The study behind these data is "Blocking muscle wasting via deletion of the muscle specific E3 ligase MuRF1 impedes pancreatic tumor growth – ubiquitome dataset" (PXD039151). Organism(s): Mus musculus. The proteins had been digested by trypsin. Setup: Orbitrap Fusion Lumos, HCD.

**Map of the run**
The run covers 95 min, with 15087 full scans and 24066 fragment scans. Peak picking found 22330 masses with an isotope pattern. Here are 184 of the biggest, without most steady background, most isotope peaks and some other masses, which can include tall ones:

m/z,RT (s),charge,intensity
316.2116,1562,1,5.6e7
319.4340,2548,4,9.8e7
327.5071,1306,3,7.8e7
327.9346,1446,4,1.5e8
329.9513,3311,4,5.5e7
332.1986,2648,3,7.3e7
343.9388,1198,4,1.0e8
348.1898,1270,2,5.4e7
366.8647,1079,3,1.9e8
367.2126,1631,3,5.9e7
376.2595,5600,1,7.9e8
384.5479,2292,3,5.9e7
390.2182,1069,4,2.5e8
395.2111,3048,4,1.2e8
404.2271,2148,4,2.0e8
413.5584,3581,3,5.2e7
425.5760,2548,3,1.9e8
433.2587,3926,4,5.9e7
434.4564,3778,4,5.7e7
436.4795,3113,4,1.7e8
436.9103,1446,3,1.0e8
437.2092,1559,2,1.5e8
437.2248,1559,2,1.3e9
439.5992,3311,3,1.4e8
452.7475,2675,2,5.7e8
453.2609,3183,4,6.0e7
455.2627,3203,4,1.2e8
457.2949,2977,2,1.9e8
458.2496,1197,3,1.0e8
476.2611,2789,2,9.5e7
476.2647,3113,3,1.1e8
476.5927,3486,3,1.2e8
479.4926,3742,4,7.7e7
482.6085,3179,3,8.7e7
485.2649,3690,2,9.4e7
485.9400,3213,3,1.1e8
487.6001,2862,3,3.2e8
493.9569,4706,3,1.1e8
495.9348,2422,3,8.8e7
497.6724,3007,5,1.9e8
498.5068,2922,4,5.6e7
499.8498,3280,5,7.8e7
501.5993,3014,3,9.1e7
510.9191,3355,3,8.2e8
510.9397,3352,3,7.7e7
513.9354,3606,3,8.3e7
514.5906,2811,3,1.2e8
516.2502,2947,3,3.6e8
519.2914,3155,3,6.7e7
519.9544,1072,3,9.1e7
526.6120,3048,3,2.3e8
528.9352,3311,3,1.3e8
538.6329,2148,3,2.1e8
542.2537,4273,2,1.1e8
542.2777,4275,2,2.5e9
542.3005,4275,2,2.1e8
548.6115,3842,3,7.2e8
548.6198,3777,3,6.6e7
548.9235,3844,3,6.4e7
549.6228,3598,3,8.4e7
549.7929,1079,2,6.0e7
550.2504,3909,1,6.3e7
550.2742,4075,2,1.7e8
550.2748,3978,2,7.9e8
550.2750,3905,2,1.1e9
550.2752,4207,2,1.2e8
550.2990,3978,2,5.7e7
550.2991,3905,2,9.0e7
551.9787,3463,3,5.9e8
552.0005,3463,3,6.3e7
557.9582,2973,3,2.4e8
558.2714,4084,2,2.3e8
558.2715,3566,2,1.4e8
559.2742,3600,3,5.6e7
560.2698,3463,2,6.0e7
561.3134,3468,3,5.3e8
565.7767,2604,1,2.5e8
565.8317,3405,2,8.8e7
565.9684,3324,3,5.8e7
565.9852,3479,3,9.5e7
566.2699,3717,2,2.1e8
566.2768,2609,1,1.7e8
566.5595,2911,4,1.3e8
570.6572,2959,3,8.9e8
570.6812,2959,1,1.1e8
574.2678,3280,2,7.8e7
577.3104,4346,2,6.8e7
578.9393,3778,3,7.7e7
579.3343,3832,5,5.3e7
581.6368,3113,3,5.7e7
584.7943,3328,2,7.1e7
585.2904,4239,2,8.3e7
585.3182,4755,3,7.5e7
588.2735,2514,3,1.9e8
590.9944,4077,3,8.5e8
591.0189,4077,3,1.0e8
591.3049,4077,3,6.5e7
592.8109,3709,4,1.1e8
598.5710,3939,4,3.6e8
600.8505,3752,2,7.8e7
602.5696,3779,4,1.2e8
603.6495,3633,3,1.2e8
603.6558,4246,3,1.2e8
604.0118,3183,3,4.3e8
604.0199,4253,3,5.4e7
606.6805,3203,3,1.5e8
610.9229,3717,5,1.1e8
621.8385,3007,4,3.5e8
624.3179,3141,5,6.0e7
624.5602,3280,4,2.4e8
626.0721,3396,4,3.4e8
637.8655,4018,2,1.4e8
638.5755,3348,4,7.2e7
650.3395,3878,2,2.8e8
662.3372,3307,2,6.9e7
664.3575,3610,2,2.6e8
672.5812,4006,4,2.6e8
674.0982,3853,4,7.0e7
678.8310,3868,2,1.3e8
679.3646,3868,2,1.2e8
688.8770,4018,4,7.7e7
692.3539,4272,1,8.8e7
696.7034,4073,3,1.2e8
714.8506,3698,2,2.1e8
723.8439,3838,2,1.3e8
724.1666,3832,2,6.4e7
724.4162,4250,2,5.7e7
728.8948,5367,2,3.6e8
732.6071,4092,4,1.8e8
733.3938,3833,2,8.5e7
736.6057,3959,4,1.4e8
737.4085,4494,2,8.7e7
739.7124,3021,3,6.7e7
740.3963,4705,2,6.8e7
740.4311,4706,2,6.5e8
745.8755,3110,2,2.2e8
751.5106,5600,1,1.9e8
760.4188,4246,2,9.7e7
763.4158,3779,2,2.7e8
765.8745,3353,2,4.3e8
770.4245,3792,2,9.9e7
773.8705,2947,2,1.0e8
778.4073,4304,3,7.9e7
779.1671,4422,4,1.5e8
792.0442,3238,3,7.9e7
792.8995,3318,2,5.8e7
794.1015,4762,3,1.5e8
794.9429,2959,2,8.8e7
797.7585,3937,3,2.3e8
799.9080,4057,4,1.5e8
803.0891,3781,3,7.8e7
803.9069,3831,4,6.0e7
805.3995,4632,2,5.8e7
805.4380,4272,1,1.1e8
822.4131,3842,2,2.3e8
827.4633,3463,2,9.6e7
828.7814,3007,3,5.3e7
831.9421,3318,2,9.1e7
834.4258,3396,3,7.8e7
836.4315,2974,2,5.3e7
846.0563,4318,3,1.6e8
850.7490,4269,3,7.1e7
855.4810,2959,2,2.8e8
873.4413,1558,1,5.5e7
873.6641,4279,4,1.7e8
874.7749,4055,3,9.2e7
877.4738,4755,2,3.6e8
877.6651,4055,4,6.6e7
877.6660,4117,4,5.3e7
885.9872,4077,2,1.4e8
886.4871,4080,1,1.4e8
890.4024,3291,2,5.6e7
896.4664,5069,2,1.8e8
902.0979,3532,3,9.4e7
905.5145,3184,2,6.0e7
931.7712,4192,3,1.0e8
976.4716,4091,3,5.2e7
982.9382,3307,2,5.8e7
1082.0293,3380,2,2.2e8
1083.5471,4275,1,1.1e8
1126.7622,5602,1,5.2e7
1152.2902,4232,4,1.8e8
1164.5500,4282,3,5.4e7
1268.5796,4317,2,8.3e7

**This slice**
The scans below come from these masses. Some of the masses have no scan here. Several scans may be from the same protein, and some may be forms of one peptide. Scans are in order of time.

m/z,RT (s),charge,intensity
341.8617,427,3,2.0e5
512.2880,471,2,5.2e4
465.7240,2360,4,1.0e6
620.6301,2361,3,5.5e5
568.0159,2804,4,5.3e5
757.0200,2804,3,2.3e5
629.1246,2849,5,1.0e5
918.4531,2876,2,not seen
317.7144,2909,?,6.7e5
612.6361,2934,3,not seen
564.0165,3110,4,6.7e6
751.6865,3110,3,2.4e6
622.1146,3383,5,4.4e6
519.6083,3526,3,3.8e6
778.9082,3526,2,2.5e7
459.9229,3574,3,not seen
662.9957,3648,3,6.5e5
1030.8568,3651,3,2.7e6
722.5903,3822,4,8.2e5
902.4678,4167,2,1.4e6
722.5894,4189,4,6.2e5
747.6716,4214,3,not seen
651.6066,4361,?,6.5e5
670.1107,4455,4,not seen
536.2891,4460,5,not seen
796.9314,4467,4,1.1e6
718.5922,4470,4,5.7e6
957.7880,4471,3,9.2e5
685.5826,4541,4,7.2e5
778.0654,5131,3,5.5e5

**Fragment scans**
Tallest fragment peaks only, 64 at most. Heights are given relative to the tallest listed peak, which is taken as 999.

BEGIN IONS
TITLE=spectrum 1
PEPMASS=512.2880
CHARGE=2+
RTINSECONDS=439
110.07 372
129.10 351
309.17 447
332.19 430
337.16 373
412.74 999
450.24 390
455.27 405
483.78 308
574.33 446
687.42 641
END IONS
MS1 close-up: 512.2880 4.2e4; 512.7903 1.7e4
Ion assignments:
  332.19 y_4
  574.33 y_5
  687.42 y_6
  412.74 y_7++
  337.16 b_4
  450.24 b_5
  129.10 y_1-H2O
  309.17 a_4
  110.07 imm. H
Putative IDs:
#1 AGAHLK(+114.04)GGAK (prob. 0.90)
Protein: Glyceraldehyde-3-phosphate dehydrogenase (Gapdh, P16858)

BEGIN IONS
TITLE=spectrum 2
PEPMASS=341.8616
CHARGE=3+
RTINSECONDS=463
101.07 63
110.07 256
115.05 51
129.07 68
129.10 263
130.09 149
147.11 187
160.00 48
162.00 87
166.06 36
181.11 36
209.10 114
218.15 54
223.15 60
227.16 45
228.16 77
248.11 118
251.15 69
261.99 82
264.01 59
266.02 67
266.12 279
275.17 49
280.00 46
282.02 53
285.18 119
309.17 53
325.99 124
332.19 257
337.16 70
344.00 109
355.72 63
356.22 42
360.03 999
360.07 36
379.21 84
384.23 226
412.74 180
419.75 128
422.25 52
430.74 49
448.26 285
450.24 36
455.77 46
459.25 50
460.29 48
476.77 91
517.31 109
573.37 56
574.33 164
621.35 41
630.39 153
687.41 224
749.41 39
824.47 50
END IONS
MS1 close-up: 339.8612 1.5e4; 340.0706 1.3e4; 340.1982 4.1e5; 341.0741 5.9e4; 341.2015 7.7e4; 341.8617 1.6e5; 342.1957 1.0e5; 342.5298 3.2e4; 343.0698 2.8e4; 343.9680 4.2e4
Same neutral mass as scan 1, in a different charge state and at about the same time. Recurring here: that scan's b_4, b_5, y_4, y_5, y_6 and y_7++.
Ion assignments:
  147.11 y_1
  218.15 y_2
  275.17 y_3
  332.19 y_4
  574.33 y_5
  687.41 y_6
  824.47 y_7
  412.74 y_7++
  448.26 y_8++
  476.77 y_9++
  129.07 b_2
  337.16 b_4
  450.24 b_5
  749.41 b_7
  129.10 y_1-H2O
  130.09 y_1-NH3
  101.07 a_2
  309.17 a_4
  422.25 a_5
  266.12 internal-GAH
  379.21 internal-GAHL
  110.07 imm. H
Putative IDs:
#1 AGAHLK(+114.04)GGAK (prob. 0.99)
Protein: Glyceraldehyde-3-phosphate dehydrogenase (Gapdh, P16858)

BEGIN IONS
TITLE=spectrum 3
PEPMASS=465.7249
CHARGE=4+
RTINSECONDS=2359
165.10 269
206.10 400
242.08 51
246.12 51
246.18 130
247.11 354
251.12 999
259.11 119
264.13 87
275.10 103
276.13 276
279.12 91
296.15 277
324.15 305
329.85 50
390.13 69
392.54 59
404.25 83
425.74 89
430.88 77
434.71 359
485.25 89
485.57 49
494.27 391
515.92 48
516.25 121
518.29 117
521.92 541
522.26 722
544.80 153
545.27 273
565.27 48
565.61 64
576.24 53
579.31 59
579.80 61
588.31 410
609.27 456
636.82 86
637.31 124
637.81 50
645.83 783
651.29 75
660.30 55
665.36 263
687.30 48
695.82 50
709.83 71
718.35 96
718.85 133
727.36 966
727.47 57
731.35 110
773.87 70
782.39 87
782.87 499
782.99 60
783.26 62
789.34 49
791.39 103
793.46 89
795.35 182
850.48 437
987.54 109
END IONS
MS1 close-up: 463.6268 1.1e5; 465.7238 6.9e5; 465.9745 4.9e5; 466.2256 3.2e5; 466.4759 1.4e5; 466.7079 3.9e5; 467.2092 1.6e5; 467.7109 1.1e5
Ion assignments:
  246.18 y_2
  404.25 y_4
  518.29 y_5
  665.36 y_6
  793.46 y_7
  850.48 y_8
  425.74 y_8++
  987.54 y_9
  494.27 y_9++
  329.85 y_9+++
  544.80 y_10++
  588.31 y_11++
  392.54 y_11+++
  645.83 y_12++
  430.88 y_12+++
  727.36 y_13++
  485.25 y_13+++
  791.39 y_14++
  279.12 b_2
  579.31 y_11-H2O++
  579.80 y_11-NH3++
  636.82 y_12-H2O++
  637.31 y_12-NH3++
  718.35 y_13-H2O++
  718.85 y_13-NH3++
  782.39 y_14-H2O++
  782.87 y_14-NH3++
  251.12 a_2
  276.13 internal-FQ
Putative IDs:
#1 MFQYDSTHGKFNGTVK (prob. 0.99)
Protein: Glyceraldehyde-3-phosphate dehydrogenase (Gapdh, P16858)

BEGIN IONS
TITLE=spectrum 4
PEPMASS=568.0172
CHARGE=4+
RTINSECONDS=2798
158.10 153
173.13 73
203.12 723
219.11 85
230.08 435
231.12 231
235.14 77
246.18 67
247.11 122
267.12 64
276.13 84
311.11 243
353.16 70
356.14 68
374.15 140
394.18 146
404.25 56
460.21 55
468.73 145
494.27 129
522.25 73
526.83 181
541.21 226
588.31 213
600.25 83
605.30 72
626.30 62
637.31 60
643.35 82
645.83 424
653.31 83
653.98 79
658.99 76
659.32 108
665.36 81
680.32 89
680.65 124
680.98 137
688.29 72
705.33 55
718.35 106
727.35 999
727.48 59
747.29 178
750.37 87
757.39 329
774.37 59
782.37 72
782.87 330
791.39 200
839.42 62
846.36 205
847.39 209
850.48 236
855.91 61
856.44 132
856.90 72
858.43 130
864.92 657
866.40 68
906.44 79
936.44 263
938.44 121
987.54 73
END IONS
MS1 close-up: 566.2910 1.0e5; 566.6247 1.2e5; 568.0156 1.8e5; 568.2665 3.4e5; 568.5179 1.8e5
Compared with scan 3, this peptide measures about 409.17 Da heavier. Recurring here: scan 3's y_6, y_8, y_9, y_9++, y_11++, y_12++, y_13++ and y_14++. Shifted by that mass: scan 3's b_2 to 688.29 (b_5 here).
Ion assignments:
  246.18 y_2
  404.25 y_4
  665.36 y_6
  850.48 y_8
  987.54 y_9
  494.27 y_9++
  588.31 y_11++
  645.83 y_12++
  727.35 y_13++
  791.39 y_14++
  864.92 y_15++
  938.44 y_16++
  680.32 y_17+++
  231.12 b_2
  394.18 b_3
  541.21 b_4
  688.29 b_5
  637.31 y_12-NH3++
  718.35 y_13-H2O++
  782.37 y_14-H2O++
  782.87 y_14-NH3++
  855.91 y_15-H2O++
  906.44 y_16-CH4SO++
  203.12 a_2
  276.13 internal-FQ
  311.11 internal-YM(+15.99)
  680.65 y_17+++ iso1
Putative IDs:
#1 MVYM(+15.99)FQYDSTHGKFNGTVK (prob. 0.98)
Protein: Glyceraldehyde-3-phosphate dehydrogenase (Gapdh, P16858)

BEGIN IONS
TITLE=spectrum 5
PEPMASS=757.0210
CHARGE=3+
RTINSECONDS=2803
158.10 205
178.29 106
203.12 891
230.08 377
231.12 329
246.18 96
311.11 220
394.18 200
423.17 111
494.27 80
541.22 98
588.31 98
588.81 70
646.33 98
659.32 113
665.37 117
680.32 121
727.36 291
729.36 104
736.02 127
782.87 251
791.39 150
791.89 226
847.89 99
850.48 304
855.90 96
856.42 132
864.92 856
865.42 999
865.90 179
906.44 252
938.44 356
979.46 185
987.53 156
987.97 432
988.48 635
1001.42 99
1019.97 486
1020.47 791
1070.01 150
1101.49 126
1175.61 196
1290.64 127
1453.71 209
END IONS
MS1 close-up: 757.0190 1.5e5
The same neutral mass as scan 4, in a different charge state and at about the same time. Recurring here: scan 4's y_9, y_9++, y_11++, y_13++, y_14++, y_15++, y_16++ and y_17+++.
Ion assignments:
  246.18 y_2
  665.37 y_6
  850.48 y_8
  987.53 y_9
  494.27 y_9++
  1175.61 y_11
  588.31 y_11++
  1290.64 y_12
  1453.71 y_13
  727.36 y_13++
  791.39 y_14++
  864.92 y_15++
  938.44 y_16++
  1019.97 y_17++
  680.32 y_17+++
  231.12 b_2
  394.18 b_3
  541.22 b_4
  782.87 y_14-NH3++
  855.90 y_15-H2O++
  856.42 y_15-NH3++
  906.44 y_16-CH4SO++
  987.97 y_17-CH4SO++
  203.12 a_2
  311.11 internal-YM(+15.99)
  791.89 y_14++ iso1
  865.42 y_15++ iso1
  988.48 y_17-CH4SO++ iso1
  1020.47 y_17++ iso1
Putative IDs:
#1 MVYM(+15.99)FQYDSTHGKFNGTVK (prob. 0.99)
Protein: Glyceraldehyde-3-phosphate dehydrogenase (Gapdh, P16858)

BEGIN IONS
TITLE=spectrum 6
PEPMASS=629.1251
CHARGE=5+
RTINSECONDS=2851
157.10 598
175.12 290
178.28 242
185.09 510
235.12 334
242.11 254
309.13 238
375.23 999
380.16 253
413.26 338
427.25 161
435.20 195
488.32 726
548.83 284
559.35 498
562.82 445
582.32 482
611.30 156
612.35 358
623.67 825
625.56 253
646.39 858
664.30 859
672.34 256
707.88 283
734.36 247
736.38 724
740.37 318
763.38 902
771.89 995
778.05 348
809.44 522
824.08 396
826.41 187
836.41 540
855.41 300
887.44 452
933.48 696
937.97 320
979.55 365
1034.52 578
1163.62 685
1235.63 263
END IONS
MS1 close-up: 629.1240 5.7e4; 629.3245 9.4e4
Ion assignments:
  175.12 y_1
  375.23 y_3
  488.32 y_4
  559.35 y_5
  646.39 y_6
  809.44 y_7
  979.55 y_9
  1163.62 y_11
  582.32 y_11++
  707.88 y_14++
  736.38 y_15++
  771.89 y_16++
  836.41 y_17++
  185.09 b_2
  242.11 b_3
  672.34 b_7
  778.05 b_24+++
  763.38 y_16-NH3++
  826.41 b_16-H2O++
  855.41 b_17-NH3++
  157.10 a_2
  235.12 internal-PH
  309.13 internal-GGGH
Putative IDs:
#1 SPGPVPHPAQGK(+114.04)TTEAGGGHPSGIYSAIISR isolated at M+1 (prob. 0.98)
Protein: Calpain-3 (Capn3, Q64691)

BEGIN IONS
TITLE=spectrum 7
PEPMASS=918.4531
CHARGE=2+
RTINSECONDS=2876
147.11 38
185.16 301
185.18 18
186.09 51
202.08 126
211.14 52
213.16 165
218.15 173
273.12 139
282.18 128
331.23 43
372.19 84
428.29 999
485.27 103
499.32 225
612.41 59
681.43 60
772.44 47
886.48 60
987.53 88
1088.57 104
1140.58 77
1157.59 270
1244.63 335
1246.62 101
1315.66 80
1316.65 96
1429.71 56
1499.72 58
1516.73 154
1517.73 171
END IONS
Ion assignments:
  147.11 y_1
  218.15 y_2
  331.23 y_3
  428.29 y_4
  213.16 b_2
  485.27 b_5
  282.18 b_3-H2O
  185.16 a_2
  186.09 internal-NA
  202.08 internal-SN
  211.14 internal-PL
  273.12 internal-SNA
  372.19 internal-VSNA
Putative IDs:
#1 IVSNASC(+57.02)TTNC(+57.02)LSPLAK (prob. 0.90)
Protein: a variant or close relative of Glyceraldehyde-3-phosphate dehydrogenase (Gapdh, P16858)

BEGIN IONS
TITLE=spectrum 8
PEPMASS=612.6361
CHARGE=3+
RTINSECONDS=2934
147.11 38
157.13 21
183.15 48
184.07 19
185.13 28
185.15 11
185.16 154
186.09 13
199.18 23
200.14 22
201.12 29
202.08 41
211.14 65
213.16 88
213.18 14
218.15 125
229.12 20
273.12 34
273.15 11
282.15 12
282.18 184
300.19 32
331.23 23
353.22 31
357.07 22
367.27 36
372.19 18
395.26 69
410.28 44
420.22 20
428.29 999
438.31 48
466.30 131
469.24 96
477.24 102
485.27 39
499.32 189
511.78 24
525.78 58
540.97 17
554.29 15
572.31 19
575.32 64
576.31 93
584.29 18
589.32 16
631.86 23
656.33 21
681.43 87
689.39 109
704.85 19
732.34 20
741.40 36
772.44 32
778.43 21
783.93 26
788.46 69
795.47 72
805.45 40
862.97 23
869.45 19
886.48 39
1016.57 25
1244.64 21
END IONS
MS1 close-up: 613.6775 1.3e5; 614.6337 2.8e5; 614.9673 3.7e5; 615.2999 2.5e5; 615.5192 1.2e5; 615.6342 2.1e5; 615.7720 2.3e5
Same neutral mass as scan 7, at another charge. Recurring here: scan 7's b_2, b_5, y_1, y_2, y_3 and y_4.
Ion assignments:
  147.11 y_1
  218.15 y_2
  331.23 y_3
  428.29 y_4
  213.16 b_2
  300.19 b_3
  485.27 b_5
  572.31 b_6
  732.34 b_7
  200.14 y_2-H2O
  201.12 y_2-NH3
  410.28 y_4-H2O
  282.18 b_3-H2O
  554.29 b_6-H2O
  185.16 a_2
  157.13 internal-LA-CO
  183.15 internal-PL-CO
  184.07 internal-SN-H2O
  185.13 internal-LA
  186.09 internal-NA
  202.08 internal-SN
  211.14 internal-PL
  273.12 internal-SNA
  372.19 internal-VSNA
Putative IDs:
#1 IVSNASC(+57.02)TTNC(+57.02)LSPLAK (prob. 0.99)
Protein: a variant or close relative of Glyceraldehyde-3-phosphate dehydrogenase (Gapdh, P16858)
Probably mixed in: LDKSQIHDIVLVGGSTR, charge 3, m/z 613.34; its peaks: b_2 229.12, y_4 420.22, y_5 477.24, y_6 576.31, y_7 689.39, y_8 788.46, y_10 1016.57

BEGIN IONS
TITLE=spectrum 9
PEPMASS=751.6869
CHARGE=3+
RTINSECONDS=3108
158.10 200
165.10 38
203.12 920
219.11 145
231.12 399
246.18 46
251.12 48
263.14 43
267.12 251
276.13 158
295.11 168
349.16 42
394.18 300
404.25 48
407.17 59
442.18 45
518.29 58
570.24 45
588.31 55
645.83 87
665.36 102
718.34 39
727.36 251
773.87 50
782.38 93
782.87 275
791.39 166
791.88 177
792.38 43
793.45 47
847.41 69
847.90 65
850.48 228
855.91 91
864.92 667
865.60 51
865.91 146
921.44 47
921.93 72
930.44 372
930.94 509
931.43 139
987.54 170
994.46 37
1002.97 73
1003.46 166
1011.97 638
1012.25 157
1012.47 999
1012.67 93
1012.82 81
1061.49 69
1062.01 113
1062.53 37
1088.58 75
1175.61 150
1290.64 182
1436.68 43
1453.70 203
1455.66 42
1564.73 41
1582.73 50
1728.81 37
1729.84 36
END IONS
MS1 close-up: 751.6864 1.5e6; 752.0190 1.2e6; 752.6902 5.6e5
Relative to scan 4, the neutral mass is about 16.00 Da lighter. The peaks in common include scan 4's y_6, y_8, y_9, y_11++, y_12++, y_13++, y_14++ and y_15++. Moved by the same mass, divided by the ion's charge: scan 4's y_16++ to 930.44.
Ion assignments:
  246.18 y_2
  404.25 y_4
  518.29 y_5
  665.36 y_6
  793.45 y_7
  850.48 y_8
  987.54 y_9
  1088.58 y_10
  1175.61 y_11
  588.31 y_11++
  1290.64 y_12
  645.83 y_12++
  1453.70 y_13
  727.36 y_13++
  791.39 y_14++
  864.92 y_15++
  930.44 y_16++
  1011.97 y_17++
  1061.49 y_18++
  231.12 b_2
  394.18 b_3
  1436.68 y_13-NH3
  718.34 y_13-H2O++
  1564.73 y_14-NH3
  782.38 y_14-H2O++
  782.87 y_14-NH3++
  855.91 y_15-H2O++
  921.44 y_16-H2O++
  921.93 y_16-NH3++
  1002.97 y_17-H2O++
  1003.46 y_17-NH3++
  203.12 a_2
  263.14 internal-VY
  267.12 internal-YM-CO
  276.13 internal-FQ
  295.11 internal-YM
  407.17 internal-MFQ
  442.18 internal-YMF
  570.24 internal-YMFQ
  791.88 y_14++ iso1
  1012.47 y_17++ iso1
Putative IDs:
#1 MVYMFQYDSTHGKFNGTVK (prob. 0.99)
Protein: Glyceraldehyde-3-phosphate dehydrogenase (Gapdh, P16858)

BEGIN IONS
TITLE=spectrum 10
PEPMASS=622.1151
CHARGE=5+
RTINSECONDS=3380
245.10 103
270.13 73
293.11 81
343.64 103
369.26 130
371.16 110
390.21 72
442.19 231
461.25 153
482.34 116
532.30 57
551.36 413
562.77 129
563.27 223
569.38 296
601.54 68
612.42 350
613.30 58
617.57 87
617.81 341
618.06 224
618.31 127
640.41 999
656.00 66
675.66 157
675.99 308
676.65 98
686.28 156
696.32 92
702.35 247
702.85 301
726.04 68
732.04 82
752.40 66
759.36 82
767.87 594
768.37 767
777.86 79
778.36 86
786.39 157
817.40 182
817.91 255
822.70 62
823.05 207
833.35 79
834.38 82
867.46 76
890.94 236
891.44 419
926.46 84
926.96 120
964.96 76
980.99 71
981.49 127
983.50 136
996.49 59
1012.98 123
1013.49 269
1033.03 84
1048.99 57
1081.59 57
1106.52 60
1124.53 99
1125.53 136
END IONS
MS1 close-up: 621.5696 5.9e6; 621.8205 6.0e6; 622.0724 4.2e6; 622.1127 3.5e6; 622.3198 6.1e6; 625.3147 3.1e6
Ion assignments:
  867.46 y_7
  996.49 y_8
  702.85 y_12++
  768.37 y_13++
  817.91 y_14++
  891.44 y_15++
  964.96 y_16++
  1013.49 y_17++
  675.99 y_17+++
  1048.99 y_18++
  1106.52 y_19++
  823.05 y_22+++
  369.26 b_3
  482.34 b_4
  569.38 b_5
  640.41 b_6
  1081.59 b_11
  759.36 y_13-H2O++
  981.49 y_17-CH4SO++
  551.36 b_5-H2O
  532.30 b_11-H2O++
  245.10 internal-PM(+15.99)
  371.16 internal-PSAD
Putative IDs:
#1 RVIISAPSADAPM(+15.99)FVMGVN(+0.98)HEKYDNSLK (prob. 0.55)
#2 RVIISAPSADAPM(+15.99)FVMGVNHEKYDNSLK isolated at M+1 (prob. 0.15)
Protein: Glyceraldehyde-3-phosphate dehydrogenase (Gapdh, P16858), if the peptide is right

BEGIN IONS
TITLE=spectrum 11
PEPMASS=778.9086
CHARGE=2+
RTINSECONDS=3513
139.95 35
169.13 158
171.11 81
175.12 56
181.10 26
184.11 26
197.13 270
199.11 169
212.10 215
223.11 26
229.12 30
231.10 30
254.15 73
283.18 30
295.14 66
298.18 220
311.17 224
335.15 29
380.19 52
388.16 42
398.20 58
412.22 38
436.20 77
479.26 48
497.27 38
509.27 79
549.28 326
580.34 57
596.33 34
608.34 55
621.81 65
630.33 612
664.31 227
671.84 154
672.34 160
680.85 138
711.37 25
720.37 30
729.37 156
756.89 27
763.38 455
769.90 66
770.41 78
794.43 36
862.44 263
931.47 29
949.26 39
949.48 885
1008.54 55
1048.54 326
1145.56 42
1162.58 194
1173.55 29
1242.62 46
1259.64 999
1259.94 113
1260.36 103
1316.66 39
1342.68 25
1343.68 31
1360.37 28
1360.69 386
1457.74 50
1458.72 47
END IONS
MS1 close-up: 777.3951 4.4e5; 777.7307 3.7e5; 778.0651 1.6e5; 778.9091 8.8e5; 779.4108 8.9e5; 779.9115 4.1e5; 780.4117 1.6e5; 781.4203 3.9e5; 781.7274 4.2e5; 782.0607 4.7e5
Ion assignments:
  175.12 y_1
  335.15 y_2
  436.20 y_3
  549.28 y_4
  664.31 y_5
  763.38 y_6
  862.44 y_7
  949.48 y_8
  1048.54 y_9
  1162.58 y_10
  1259.64 y_11
  630.33 y_11++
  1360.69 y_12
  680.85 y_12++
  1457.74 y_13
  729.37 y_13++
  197.13 b_2
  298.18 b_3
  509.27 b_5
  608.34 b_6
  794.43 b_8
  1008.54 b_10
  931.47 y_8-H2O
  1145.56 y_10-NH3
  1242.62 y_11-NH3
  621.81 y_11-NH3++
  1342.68 y_12-H2O
  1343.68 y_12-NH3
  671.84 y_12-H2O++
  720.37 y_13-H2O++
  169.13 a_2
  769.90 precursor-H2O++
  171.11 internal-PT-CO
  181.10 internal-PT-H2O
  184.11 internal-PN-CO
  199.11 internal-PT
  212.10 internal-PN
  229.12 internal-DL
  311.17 internal-PNV
  398.20 internal-PNVS
  412.22 internal-TPNV
  497.27 internal-PNVSV
  672.34 y_12-H2O++ iso1
  770.41 precursor-H2O++ iso1
Putative IDs:
#1 VPTPNVSVVDLTC(+57.02)R (prob. 0.99)
Protein: Glyceraldehyde-3-phosphate dehydrogenase (Gapdh, P16858) (or a close relative)

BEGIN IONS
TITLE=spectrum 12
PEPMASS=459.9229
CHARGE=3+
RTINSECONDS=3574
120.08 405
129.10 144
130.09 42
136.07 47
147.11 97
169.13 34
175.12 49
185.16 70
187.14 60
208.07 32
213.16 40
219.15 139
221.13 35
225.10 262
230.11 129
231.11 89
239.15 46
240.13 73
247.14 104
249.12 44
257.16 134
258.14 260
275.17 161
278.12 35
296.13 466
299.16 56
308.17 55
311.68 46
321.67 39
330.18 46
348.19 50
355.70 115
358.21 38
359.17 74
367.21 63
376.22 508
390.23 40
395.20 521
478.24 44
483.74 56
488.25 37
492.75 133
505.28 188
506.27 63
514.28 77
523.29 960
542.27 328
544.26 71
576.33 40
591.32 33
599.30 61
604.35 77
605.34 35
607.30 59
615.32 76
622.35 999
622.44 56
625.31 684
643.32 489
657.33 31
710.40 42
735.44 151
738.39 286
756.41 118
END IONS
Ion assignments:
  147.11 y_1
  275.17 y_2
  376.22 y_3
  523.29 y_4
  622.35 y_5
  311.68 y_5++
  735.44 y_6
  225.10 b_2
  296.13 b_3
  395.20 b_4
  542.27 b_5
  643.32 b_6
  756.41 b_7
  129.10 y_1-H2O
  130.09 y_1-NH3
  257.16 y_2-H2O
  258.14 y_2-NH3
  358.21 y_3-H2O
  505.28 y_4-H2O
  604.35 y_5-H2O
  278.12 b_3-H2O
  625.31 b_6-H2O
  738.39 b_7-H2O
  367.21 a_4
  514.28 a_5
  185.16 internal-IV-CO
  213.16 internal-IV
  219.15 internal-VF-CO
  221.13 internal-FT-CO
  230.11 internal-TQ
  231.11 internal-FT-H2O
  247.14 internal-VF
  249.12 internal-FT
  330.18 internal-VFT-H2O
  348.19 internal-VFT
  120.08 imm. F
Putative IDs:
#1 SHAVFTIVFTQK (prob. 0.99)
Protein: Kinesin-like protein KIF1B (Kif1b, Q60575)

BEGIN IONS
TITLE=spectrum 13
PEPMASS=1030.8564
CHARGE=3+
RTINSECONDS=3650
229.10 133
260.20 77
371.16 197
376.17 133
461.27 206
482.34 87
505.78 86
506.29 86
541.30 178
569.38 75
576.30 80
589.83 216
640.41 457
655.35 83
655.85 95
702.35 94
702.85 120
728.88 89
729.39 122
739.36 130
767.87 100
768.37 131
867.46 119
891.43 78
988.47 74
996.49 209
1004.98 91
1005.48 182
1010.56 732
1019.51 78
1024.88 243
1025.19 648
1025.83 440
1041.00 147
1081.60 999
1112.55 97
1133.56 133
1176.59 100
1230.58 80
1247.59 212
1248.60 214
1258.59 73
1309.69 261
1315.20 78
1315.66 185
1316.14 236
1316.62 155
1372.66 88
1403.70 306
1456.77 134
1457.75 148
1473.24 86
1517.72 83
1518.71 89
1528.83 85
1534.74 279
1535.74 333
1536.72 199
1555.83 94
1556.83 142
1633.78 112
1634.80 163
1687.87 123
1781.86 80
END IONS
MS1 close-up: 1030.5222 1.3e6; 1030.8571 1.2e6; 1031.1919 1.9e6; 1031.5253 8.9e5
Ion assignments: -
Putative IDs: unknown

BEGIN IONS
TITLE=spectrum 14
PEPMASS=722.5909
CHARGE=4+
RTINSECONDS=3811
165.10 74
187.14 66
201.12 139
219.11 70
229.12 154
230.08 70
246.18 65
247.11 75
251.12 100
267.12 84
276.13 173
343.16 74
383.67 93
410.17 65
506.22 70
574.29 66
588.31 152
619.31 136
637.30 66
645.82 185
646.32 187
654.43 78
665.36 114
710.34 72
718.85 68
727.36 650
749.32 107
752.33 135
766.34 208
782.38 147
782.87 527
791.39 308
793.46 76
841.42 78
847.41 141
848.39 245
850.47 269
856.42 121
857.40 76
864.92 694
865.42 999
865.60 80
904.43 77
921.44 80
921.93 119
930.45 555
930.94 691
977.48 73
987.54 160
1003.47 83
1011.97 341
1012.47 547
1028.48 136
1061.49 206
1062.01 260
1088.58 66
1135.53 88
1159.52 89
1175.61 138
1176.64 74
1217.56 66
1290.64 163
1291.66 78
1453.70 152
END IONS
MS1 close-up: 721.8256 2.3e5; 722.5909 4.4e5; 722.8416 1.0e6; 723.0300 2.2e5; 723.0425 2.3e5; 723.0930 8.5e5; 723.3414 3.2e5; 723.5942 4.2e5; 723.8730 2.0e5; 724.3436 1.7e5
Compared with scan 5, the neutral mass is about 618.29 Da heavier. Shared peaks include that scan's y_9, y_11, y_11++, y_12, y_13, y_13++, y_14++ and y_15++. Moved by the same mass: that scan's b_4 to 1159.52 (b_9 here).
Ion assignments:
  246.18 y_2
  665.36 y_6
  793.46 y_7
  850.47 y_8
  987.54 y_9
  1088.58 y_10
  1175.61 y_11
  588.31 y_11++
  1290.64 y_12
  645.82 y_12++
  1453.70 y_13
  727.36 y_13++
  791.39 y_14++
  864.92 y_15++
  930.45 y_16++
  1011.97 y_17++
  1061.49 y_18++
  229.12 b_2
  619.31 b_5
  766.34 b_6
  865.42 b_7
  1028.48 b_8
  1159.52 b_9
  718.85 y_13-NH3++
  782.38 y_14-H2O++
  782.87 y_14-NH3++
  856.42 y_15-NH3++
  921.44 y_16-H2O++
  921.93 y_16-NH3++
  1003.47 y_17-NH3++
  749.32 b_6-NH3
  847.41 b_7-H2O
  848.39 b_7-NH3
  201.12 a_2
  247.11 internal-M(+15.99)V
  276.13 internal-FQ
  343.16 internal-DLN
  410.17 internal-YM(+15.99)V
  506.22 internal-DLNY
  646.32 y_12++ iso1
  1012.47 y_17++ iso1
Putative IDs:
#1 IDLNYM(+15.99)VYMFQYDSTHGKFNGTVK (prob. 0.99)
Protein: Glyceraldehyde-3-phosphate dehydrogenase (Gapdh, P16858)

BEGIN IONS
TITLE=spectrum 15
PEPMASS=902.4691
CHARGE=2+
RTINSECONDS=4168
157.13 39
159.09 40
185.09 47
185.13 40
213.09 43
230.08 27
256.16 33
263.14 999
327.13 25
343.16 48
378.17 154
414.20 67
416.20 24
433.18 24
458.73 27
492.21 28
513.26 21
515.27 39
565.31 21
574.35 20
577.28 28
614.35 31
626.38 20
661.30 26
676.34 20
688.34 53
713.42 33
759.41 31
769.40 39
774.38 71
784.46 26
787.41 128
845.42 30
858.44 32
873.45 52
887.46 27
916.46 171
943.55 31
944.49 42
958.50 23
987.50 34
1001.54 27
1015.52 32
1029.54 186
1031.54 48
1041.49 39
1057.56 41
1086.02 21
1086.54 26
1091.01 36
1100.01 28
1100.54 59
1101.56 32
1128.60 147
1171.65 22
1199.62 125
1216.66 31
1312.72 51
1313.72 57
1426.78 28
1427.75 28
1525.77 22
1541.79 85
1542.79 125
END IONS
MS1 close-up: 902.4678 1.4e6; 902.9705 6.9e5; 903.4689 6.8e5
Ion assignments:
  263.14 y_2
  378.17 y_3
  492.21 y_4
  676.34 y_6
  256.16 b_3
  416.20 b_4
  688.34 b_7
  787.41 b_8
  916.46 b_9
  458.73 b_9++
  1029.54 b_10
  515.27 b_10++
  1128.60 b_11
  1312.72 b_13
  1426.78 b_14
  1541.79 b_15
  858.44 y_16-NH3++
  769.40 b_8-H2O
  1001.54 a_10
  157.13 internal-AI-CO
  185.09 internal-DP-CO
  185.13 internal-AI
  213.09 internal-DP
  230.08 internal-ND
  327.13 internal-NDP
  343.16 internal-IND
  414.20 internal-AIND
  433.18 internal-C(+57.02)SGK
  1313.72 b_13 iso1
  1542.79 b_15 iso1
Putative IDs:
#1 AAIC(+57.02)SGKVEIVAINDPF (prob. 0.99)
Protein: Glyceraldehyde-3-phosphate dehydrogenase (Gapdh, P16858)

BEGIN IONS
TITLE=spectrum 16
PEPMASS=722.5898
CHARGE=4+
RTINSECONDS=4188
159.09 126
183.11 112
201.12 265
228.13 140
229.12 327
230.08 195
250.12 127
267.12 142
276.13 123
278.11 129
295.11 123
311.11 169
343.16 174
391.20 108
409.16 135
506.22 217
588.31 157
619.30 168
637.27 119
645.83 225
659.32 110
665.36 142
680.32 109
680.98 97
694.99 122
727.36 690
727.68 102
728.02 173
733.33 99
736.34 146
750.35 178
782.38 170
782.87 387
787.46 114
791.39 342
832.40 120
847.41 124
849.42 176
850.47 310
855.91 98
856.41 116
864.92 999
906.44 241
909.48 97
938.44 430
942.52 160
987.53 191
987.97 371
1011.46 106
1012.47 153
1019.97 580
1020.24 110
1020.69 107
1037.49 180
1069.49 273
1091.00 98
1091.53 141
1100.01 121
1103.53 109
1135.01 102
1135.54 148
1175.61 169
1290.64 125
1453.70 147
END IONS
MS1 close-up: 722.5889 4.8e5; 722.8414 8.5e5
The same precursor as scan 14, but 6 min later. A modification may sit on another residue here, which would move the fragments between the two sites. The peaks in common include scan 14's y_11, y_11++, y_12, y_12++, y_13, y_13++, y_14++ and y_15++.
Ion assignments:
  665.36 y_6
  850.47 y_8
  987.53 y_9
  1175.61 y_11
  588.31 y_11++
  1290.64 y_12
  645.83 y_12++
  1453.70 y_13
  727.36 y_13++
  791.39 y_14++
  864.92 y_15++
  938.44 y_16++
  1019.97 y_17++
  680.32 y_17+++
  1069.49 y_18++
  1135.01 y_19++
  229.12 b_2
  619.30 b_5
  750.35 b_6
  849.42 b_7
  1012.47 b_8
  782.38 y_14-H2O++
  782.87 y_14-NH3++
  855.91 y_15-H2O++
  856.41 y_15-NH3++
  906.44 y_16-CH4SO++
  987.97 y_17-CH4SO++
  1011.46 y_17-NH3++
  1037.49 y_18-CH4SO++
  733.33 b_6-NH3
  832.40 b_7-NH3
  201.12 a_2
  228.13 internal-LN
  250.12 internal-NY-CO
  267.12 internal-YM-CO
  276.13 internal-FQ
  278.11 internal-NY
  295.11 internal-YM
  311.11 internal-YM(+15.99)
  343.16 internal-DLN
  391.20 internal-LNY
  409.16 internal-NYM
  506.22 internal-DLNY
Putative IDs:
#1 IDLNYMVYM(+15.99)FQYDSTHGKFNGTVK (prob. 0.99)
Protein: Glyceraldehyde-3-phosphate dehydrogenase (Gapdh, P16858)

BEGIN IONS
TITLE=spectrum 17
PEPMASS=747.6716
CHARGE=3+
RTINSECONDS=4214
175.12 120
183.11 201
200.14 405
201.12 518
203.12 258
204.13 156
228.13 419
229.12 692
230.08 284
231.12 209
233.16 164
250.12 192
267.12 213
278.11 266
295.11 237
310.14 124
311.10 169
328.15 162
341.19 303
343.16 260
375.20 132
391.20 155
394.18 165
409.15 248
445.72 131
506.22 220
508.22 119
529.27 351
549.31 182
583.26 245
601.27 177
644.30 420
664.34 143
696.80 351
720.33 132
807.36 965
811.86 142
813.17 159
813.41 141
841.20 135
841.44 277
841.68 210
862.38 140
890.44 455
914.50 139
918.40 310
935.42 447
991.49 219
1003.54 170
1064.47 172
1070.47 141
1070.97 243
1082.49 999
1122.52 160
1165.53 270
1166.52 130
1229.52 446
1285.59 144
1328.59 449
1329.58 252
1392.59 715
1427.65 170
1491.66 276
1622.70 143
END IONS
Relative to scan 16, the neutral mass is about 646.34 Da lighter. The peaks in common include that scan's b_2. Moved by the same mass: that scan's y_8 to 204.13 (y_2 here), y_9 to 341.19 (y_3 here), y_11 to 529.27 (y_5 here), y_12 to 644.30 (y_6 here), y_13 to 807.36 (y_7 here).
Ion assignments:
  204.13 y_2
  341.19 y_3
  529.27 y_5
  644.30 y_6
  807.36 y_7
  935.42 y_8
  1082.49 y_9
  1229.52 y_10
  1392.59 y_11
  696.80 y_11++
  1491.66 y_12
  1622.70 y_13
  811.86 y_13++
  1064.47 y_17++
  229.12 b_2
  918.40 y_8-NH3
  1165.53 y_10-CH4SO
  1328.59 y_11-CH4SO
  1427.65 y_12-CH4SO
  201.12 a_2
  200.14 internal-LN-CO
  203.12 internal-MV-CO
  228.13 internal-LN
  231.12 internal-MV
  250.12 internal-NY-CO
  267.12 internal-YM-CO
  278.11 internal-NY
  295.11 internal-YM
  311.10 internal-YM(+15.99)
  343.16 internal-DLN
  391.20 internal-LNY
  394.18 internal-YMV
  409.15 internal-NYM
  506.22 internal-DLNY
  508.22 internal-NYMV
Putative IDs:
#1 IDLNYMVYM(+15.99)FQYDSTHGK (prob. 0.99)
Protein: Glyceraldehyde-3-phosphate dehydrogenase (Gapdh, P16858)

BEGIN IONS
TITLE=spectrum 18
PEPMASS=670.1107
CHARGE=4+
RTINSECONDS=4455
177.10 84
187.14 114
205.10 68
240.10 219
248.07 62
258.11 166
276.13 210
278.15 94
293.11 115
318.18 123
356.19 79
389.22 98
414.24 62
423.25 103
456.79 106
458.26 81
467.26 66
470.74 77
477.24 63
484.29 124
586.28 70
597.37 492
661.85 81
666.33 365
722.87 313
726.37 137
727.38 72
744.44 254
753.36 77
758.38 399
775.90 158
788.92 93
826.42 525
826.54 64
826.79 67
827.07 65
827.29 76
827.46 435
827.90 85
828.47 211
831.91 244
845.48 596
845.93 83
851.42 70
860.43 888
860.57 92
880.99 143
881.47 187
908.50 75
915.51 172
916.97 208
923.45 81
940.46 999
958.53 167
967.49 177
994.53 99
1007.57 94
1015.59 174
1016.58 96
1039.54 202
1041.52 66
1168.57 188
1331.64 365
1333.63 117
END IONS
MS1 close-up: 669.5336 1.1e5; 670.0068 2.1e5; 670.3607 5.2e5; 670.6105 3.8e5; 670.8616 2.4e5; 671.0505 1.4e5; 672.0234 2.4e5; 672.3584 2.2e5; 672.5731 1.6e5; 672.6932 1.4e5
Ion assignments:
  318.18 y_3
  586.28 y_5
  940.46 y_8
  470.74 y_8++
  1039.54 y_9
  1168.57 y_10
  1331.64 y_11
  666.33 y_11++
  722.87 y_12++
  758.38 y_13++
  831.91 y_14++
  860.43 y_15++
  916.97 y_16++
  967.49 y_17++
  484.29 b_5
  597.37 b_6
  744.44 b_7
  845.48 b_8
  423.25 b_8++
  1015.59 b_10
  923.45 y_8-NH3
  851.42 y_15-H2O++
  467.26 b_5-NH3
  828.47 b_8-NH3
  414.24 b_8-H2O++
  177.10 internal-GF-CO
  205.10 internal-GF
  276.13 internal-GFA
  293.11 internal-YE
  356.19 internal-LGAN
  389.22 internal-IGFA
Putative IDs:
#1 KLGANLFTIGFAIYEVPKEMHGNK (prob. 0.99)
Protein: Calpain-3 (Capn3, Q64691)

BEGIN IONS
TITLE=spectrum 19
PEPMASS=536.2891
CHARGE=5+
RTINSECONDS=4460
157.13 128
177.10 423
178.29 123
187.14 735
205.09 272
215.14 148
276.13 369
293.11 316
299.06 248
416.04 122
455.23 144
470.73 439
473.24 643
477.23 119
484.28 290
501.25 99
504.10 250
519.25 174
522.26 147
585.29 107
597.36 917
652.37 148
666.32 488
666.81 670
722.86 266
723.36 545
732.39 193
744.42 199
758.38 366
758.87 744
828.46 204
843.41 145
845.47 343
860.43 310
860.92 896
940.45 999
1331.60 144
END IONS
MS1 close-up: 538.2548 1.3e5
The same neutral mass as scan 18, in a different charge state and at about the same time. The peaks in common include that scan's b_7, b_8, y_8, y_8++, y_11++, y_12++, y_13++ and y_15++.
Ion assignments:
  455.23 y_4
  843.41 y_7
  940.45 y_8
  470.73 y_8++
  1331.60 y_11
  666.32 y_11++
  722.86 y_12++
  758.38 y_13++
  860.43 y_15++
  484.28 b_5
  597.36 b_6
  744.42 b_7
  845.47 b_8
  828.46 b_8-NH3
  276.13 internal-GFA
  477.23 internal-AIYE
  666.81 y_11++ iso1
Putative IDs:
#1 KLGANLFTIGFAIYEVPKEMHGNK (prob. 0.90)
Protein: Calpain-3 (Capn3, Q64691)

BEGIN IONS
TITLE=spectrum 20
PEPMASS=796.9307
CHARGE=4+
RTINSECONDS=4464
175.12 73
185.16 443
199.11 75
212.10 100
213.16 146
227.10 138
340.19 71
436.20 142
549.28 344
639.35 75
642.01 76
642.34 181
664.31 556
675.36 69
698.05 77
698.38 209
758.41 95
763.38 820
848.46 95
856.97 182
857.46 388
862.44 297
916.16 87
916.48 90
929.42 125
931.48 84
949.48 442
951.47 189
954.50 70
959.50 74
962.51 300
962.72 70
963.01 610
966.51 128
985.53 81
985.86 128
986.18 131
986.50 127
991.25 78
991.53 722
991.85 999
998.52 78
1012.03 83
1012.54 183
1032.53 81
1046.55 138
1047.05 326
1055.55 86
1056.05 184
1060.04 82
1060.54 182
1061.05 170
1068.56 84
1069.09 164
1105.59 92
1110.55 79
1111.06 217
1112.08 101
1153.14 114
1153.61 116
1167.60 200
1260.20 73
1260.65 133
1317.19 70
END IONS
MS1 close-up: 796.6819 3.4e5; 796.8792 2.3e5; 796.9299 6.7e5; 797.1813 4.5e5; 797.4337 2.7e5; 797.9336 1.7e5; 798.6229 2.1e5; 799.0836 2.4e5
Relative to scan 11, the neutral mass is about 1627.89 Da heavier. The peaks in common include that scan's y_1, y_3, y_4, y_5, y_6, y_7 and y_8.
Ion assignments:
  175.12 y_1
  436.20 y_3
  549.28 y_4
  664.31 y_5
  763.38 y_6
  862.44 y_7
  949.48 y_8
  1260.65 y_11
  857.46 y_15++
  966.51 y_17++
  1060.54 y_19++
  1111.06 y_20++
  1167.60 y_21++
  1317.19 y_24++
  916.16 y_25+++
  991.53 y_27+++
  213.16 b_2
  1069.09 b_20++
  931.48 y_8-H2O
  848.46 y_15-H2O++
  1153.14 b_22-H2O++
  1153.61 b_22-NH3++
  185.16 a_2
  199.11 internal-PT
  227.10 internal-PE
  340.19 internal-IPE
  639.35 internal-PELNGK
Putative IDs:
#1 VIPELNGKLTGMAFRVPTPN(+0.98)VSVVDLTC(+57.02)R (prob. 0.85)
Protein: Glyceraldehyde-3-phosphate dehydrogenase (Gapdh, P16858)

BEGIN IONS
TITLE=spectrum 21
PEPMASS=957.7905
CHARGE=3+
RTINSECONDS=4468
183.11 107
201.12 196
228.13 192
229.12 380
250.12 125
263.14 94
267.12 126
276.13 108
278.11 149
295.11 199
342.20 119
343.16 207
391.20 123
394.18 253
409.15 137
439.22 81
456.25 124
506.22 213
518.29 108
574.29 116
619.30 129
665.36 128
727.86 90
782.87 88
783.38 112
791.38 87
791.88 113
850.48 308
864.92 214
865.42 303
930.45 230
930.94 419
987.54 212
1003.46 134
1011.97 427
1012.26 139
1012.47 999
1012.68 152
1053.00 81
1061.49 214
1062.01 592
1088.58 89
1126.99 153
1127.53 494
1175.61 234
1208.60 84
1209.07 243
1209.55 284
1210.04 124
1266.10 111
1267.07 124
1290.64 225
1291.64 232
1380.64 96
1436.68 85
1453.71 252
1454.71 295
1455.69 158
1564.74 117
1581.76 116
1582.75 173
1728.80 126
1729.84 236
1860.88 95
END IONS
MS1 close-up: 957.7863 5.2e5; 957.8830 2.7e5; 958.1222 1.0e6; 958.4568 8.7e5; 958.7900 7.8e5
Relative to scan 16, this peptide measures about 15.98 Da lighter. Shared peaks include that scan's y_6, y_8, y_9, y_11, y_12, y_13, y_14++ and y_15++. Shifted by that mass, divided by the ion's charge: scan 16's y_16++ to 930.45, y_17++ to 1011.97, y_18++ to 1061.49.
Ion assignments:
  518.29 y_5
  665.36 y_6
  850.48 y_8
  987.54 y_9
  1088.58 y_10
  1175.61 y_11
  1290.64 y_12
  1453.71 y_13
  1581.76 y_14
  791.38 y_14++
  1728.80 y_15
  864.92 y_15++
  930.45 y_16++
  1011.97 y_17++
  1061.49 y_18++
  229.12 b_2
  342.20 b_3
  456.25 b_4
  619.30 b_5
  1012.47 b_8
  1436.68 y_13-NH3
  1564.74 y_14-NH3
  782.87 y_14-NH3++
  1003.46 y_17-NH3++
  1053.00 y_18-NH3++
  439.22 b_4-NH3
  201.12 a_2
  228.13 internal-LN
  250.12 internal-NY-CO
  263.14 internal-VY
  267.12 internal-YM-CO
  276.13 internal-FQ
  278.11 internal-NY
  295.11 internal-YM
  343.16 internal-DLN
  391.20 internal-LNY
  394.18 internal-YMV
  409.15 internal-NYM
  506.22 internal-DLNY
  783.38 y_14-NH3++ iso1
  791.88 y_14++ iso1
  865.42 y_15++ iso1
  1291.64 y_12 iso1
  1454.71 y_13 iso1
  1582.75 y_14 iso1
Putative IDs:
#1 IDLNYMVYMFQYDSTHGKFNGTVK (prob. 0.99)
Protein: Glyceraldehyde-3-phosphate dehydrogenase (Gapdh, P16858)

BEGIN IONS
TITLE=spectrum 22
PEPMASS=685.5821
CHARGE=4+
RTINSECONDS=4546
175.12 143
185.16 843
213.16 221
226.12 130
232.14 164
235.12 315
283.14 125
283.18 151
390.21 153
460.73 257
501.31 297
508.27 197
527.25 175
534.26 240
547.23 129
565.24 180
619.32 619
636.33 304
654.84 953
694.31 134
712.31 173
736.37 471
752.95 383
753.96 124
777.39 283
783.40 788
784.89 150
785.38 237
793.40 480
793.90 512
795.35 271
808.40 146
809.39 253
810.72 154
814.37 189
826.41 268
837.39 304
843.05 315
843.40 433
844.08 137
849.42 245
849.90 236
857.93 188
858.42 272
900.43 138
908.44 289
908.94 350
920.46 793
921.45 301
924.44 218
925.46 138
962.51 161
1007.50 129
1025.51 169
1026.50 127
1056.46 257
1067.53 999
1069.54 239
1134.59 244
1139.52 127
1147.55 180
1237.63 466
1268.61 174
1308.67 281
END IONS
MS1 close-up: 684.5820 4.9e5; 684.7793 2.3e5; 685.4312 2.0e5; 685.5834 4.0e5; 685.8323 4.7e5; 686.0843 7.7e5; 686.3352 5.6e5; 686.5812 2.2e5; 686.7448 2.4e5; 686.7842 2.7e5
Ion assignments:
  175.12 y_1
  508.27 y_3
  636.33 y_4
  783.40 y_5
  920.46 y_6
  460.73 y_6++
  1067.53 y_7
  534.26 y_7++
  1237.63 y_9
  619.32 y_9++
  1308.67 y_10
  654.84 y_10++
  736.37 y_11++
  793.40 y_12++
  857.93 y_13++
  908.44 y_14++
  810.72 y_19+++
  843.05 y_20+++
  213.16 b_2
  777.39 b_7
  924.44 b_8
  1025.51 b_9
  1268.61 b_11
  784.89 y_12-NH3++
  1007.50 b_9-H2O
  185.16 a_2
  235.12 internal-PH
  565.24 internal-PHDQS
  712.31 internal-PHDQSF
  785.38 y_12-NH3++ iso1
  793.90 y_12++ iso1
  858.42 y_13++ iso1
  908.94 y_14++ iso1
Putative IDs:
#1 VIPHDQSFTENYAGIFHFQFWR (prob. 0.99)
Protein: Calpain-3 (Capn3, Q64691)

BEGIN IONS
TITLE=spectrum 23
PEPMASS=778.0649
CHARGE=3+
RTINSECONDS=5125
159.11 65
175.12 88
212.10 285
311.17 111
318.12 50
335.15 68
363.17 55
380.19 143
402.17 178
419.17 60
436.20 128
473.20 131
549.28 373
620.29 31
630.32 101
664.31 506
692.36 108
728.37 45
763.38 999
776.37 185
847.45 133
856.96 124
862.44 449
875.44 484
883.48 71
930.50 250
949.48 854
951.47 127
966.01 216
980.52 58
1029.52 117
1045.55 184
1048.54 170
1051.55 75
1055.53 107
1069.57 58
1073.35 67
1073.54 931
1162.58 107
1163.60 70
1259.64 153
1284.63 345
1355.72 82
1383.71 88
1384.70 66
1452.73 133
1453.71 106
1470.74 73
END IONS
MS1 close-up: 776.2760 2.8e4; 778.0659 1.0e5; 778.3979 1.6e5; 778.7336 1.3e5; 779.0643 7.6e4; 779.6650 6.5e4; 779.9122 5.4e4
Ion assignments: -
Putative IDs: no confident match

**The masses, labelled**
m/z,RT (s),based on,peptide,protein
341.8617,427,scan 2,AGAHLK(+114.04)GGAK,Gapdh
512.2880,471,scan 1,AGAHLK(+114.04)GGAK,Gapdh
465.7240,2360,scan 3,MFQYDSTHGKFNGTVK,Gapdh
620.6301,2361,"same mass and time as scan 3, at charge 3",MFQYDSTHGKFNGTVK,Gapdh
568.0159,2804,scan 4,MVYM(+15.99)FQYDSTHGKFNGTVK,Gapdh
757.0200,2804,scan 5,MVYM(+15.99)FQYDSTHGKFNGTVK,Gapdh
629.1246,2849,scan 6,SPGPVPHPAQGK(+114.04)TTEAGGGHPSGIYSAIISR isolated at M+1,Capn3
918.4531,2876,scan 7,IVSNASC(+57.02)TTNC(+57.02)LSPLAK,a variant or close relative of Gapdh
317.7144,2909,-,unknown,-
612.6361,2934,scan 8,IVSNASC(+57.02)TTNC(+57.02)LSPLAK,a variant or close relative of Gapdh
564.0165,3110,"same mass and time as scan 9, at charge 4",MVYMFQYDSTHGKFNGTVK,Gapdh
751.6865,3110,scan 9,MVYMFQYDSTHGKFNGTVK,Gapdh
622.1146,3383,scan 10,RVIISAPSADAPM(+15.99)FVMGVN(+0.98)HEKYDNSLK (uncertain),"Gapdh, if the peptide is right"
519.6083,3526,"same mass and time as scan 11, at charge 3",VPTPNVSVVDLTC(+57.02)R,Gapdh (or a close relative)
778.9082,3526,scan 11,VPTPNVSVVDLTC(+57.02)R,Gapdh (or a close relative)
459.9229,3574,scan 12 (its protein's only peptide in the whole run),SHAVFTIVFTQK,Kif1b (rests on one peptide)
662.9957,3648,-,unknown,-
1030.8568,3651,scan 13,unknown,-
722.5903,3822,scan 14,IDLNYM(+15.99)VYMFQYDSTHGKFNGTVK,Gapdh
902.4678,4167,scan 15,AAIC(+57.02)SGKVEIVAINDPF,Gapdh
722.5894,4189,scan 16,IDLNYMVYM(+15.99)FQYDSTHGKFNGTVK,Gapdh
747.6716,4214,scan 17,IDLNYMVYM(+15.99)FQYDSTHGK,Gapdh
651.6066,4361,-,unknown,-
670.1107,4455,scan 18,KLGANLFTIGFAIYEVPKEMHGNK,Capn3
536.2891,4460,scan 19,KLGANLFTIGFAIYEVPKEMHGNK,Capn3
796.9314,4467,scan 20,VIPELNGKLTGMAFRVPTPN(+0.98)VSVVDLTC(+57.02)R,Gapdh
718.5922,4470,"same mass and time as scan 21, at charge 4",IDLNYMVYMFQYDSTHGKFNGTVK,Gapdh
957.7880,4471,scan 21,IDLNYMVYMFQYDSTHGKFNGTVK,Gapdh
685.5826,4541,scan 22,VIPHDQSFTENYAGIFHFQFWR,Capn3
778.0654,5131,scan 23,unknown,-

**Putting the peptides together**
- Scans 1, 2, 3, 4, 5, 7, 8, 9, 11, 14, 15, 16, 17, 20 and 21: 9 peptides of Glyceraldehyde-3-phosphate dehydrogenase (Gapdh, P16858) or of its close relatives. Scan 10 may belong here too.
- Scans 6, 18, 19 and 22: 3 peptides of Calpain-3 (Capn3, Q64691). These scans cover residues 19-49, 148-169 and 494-517 of its 821 residues.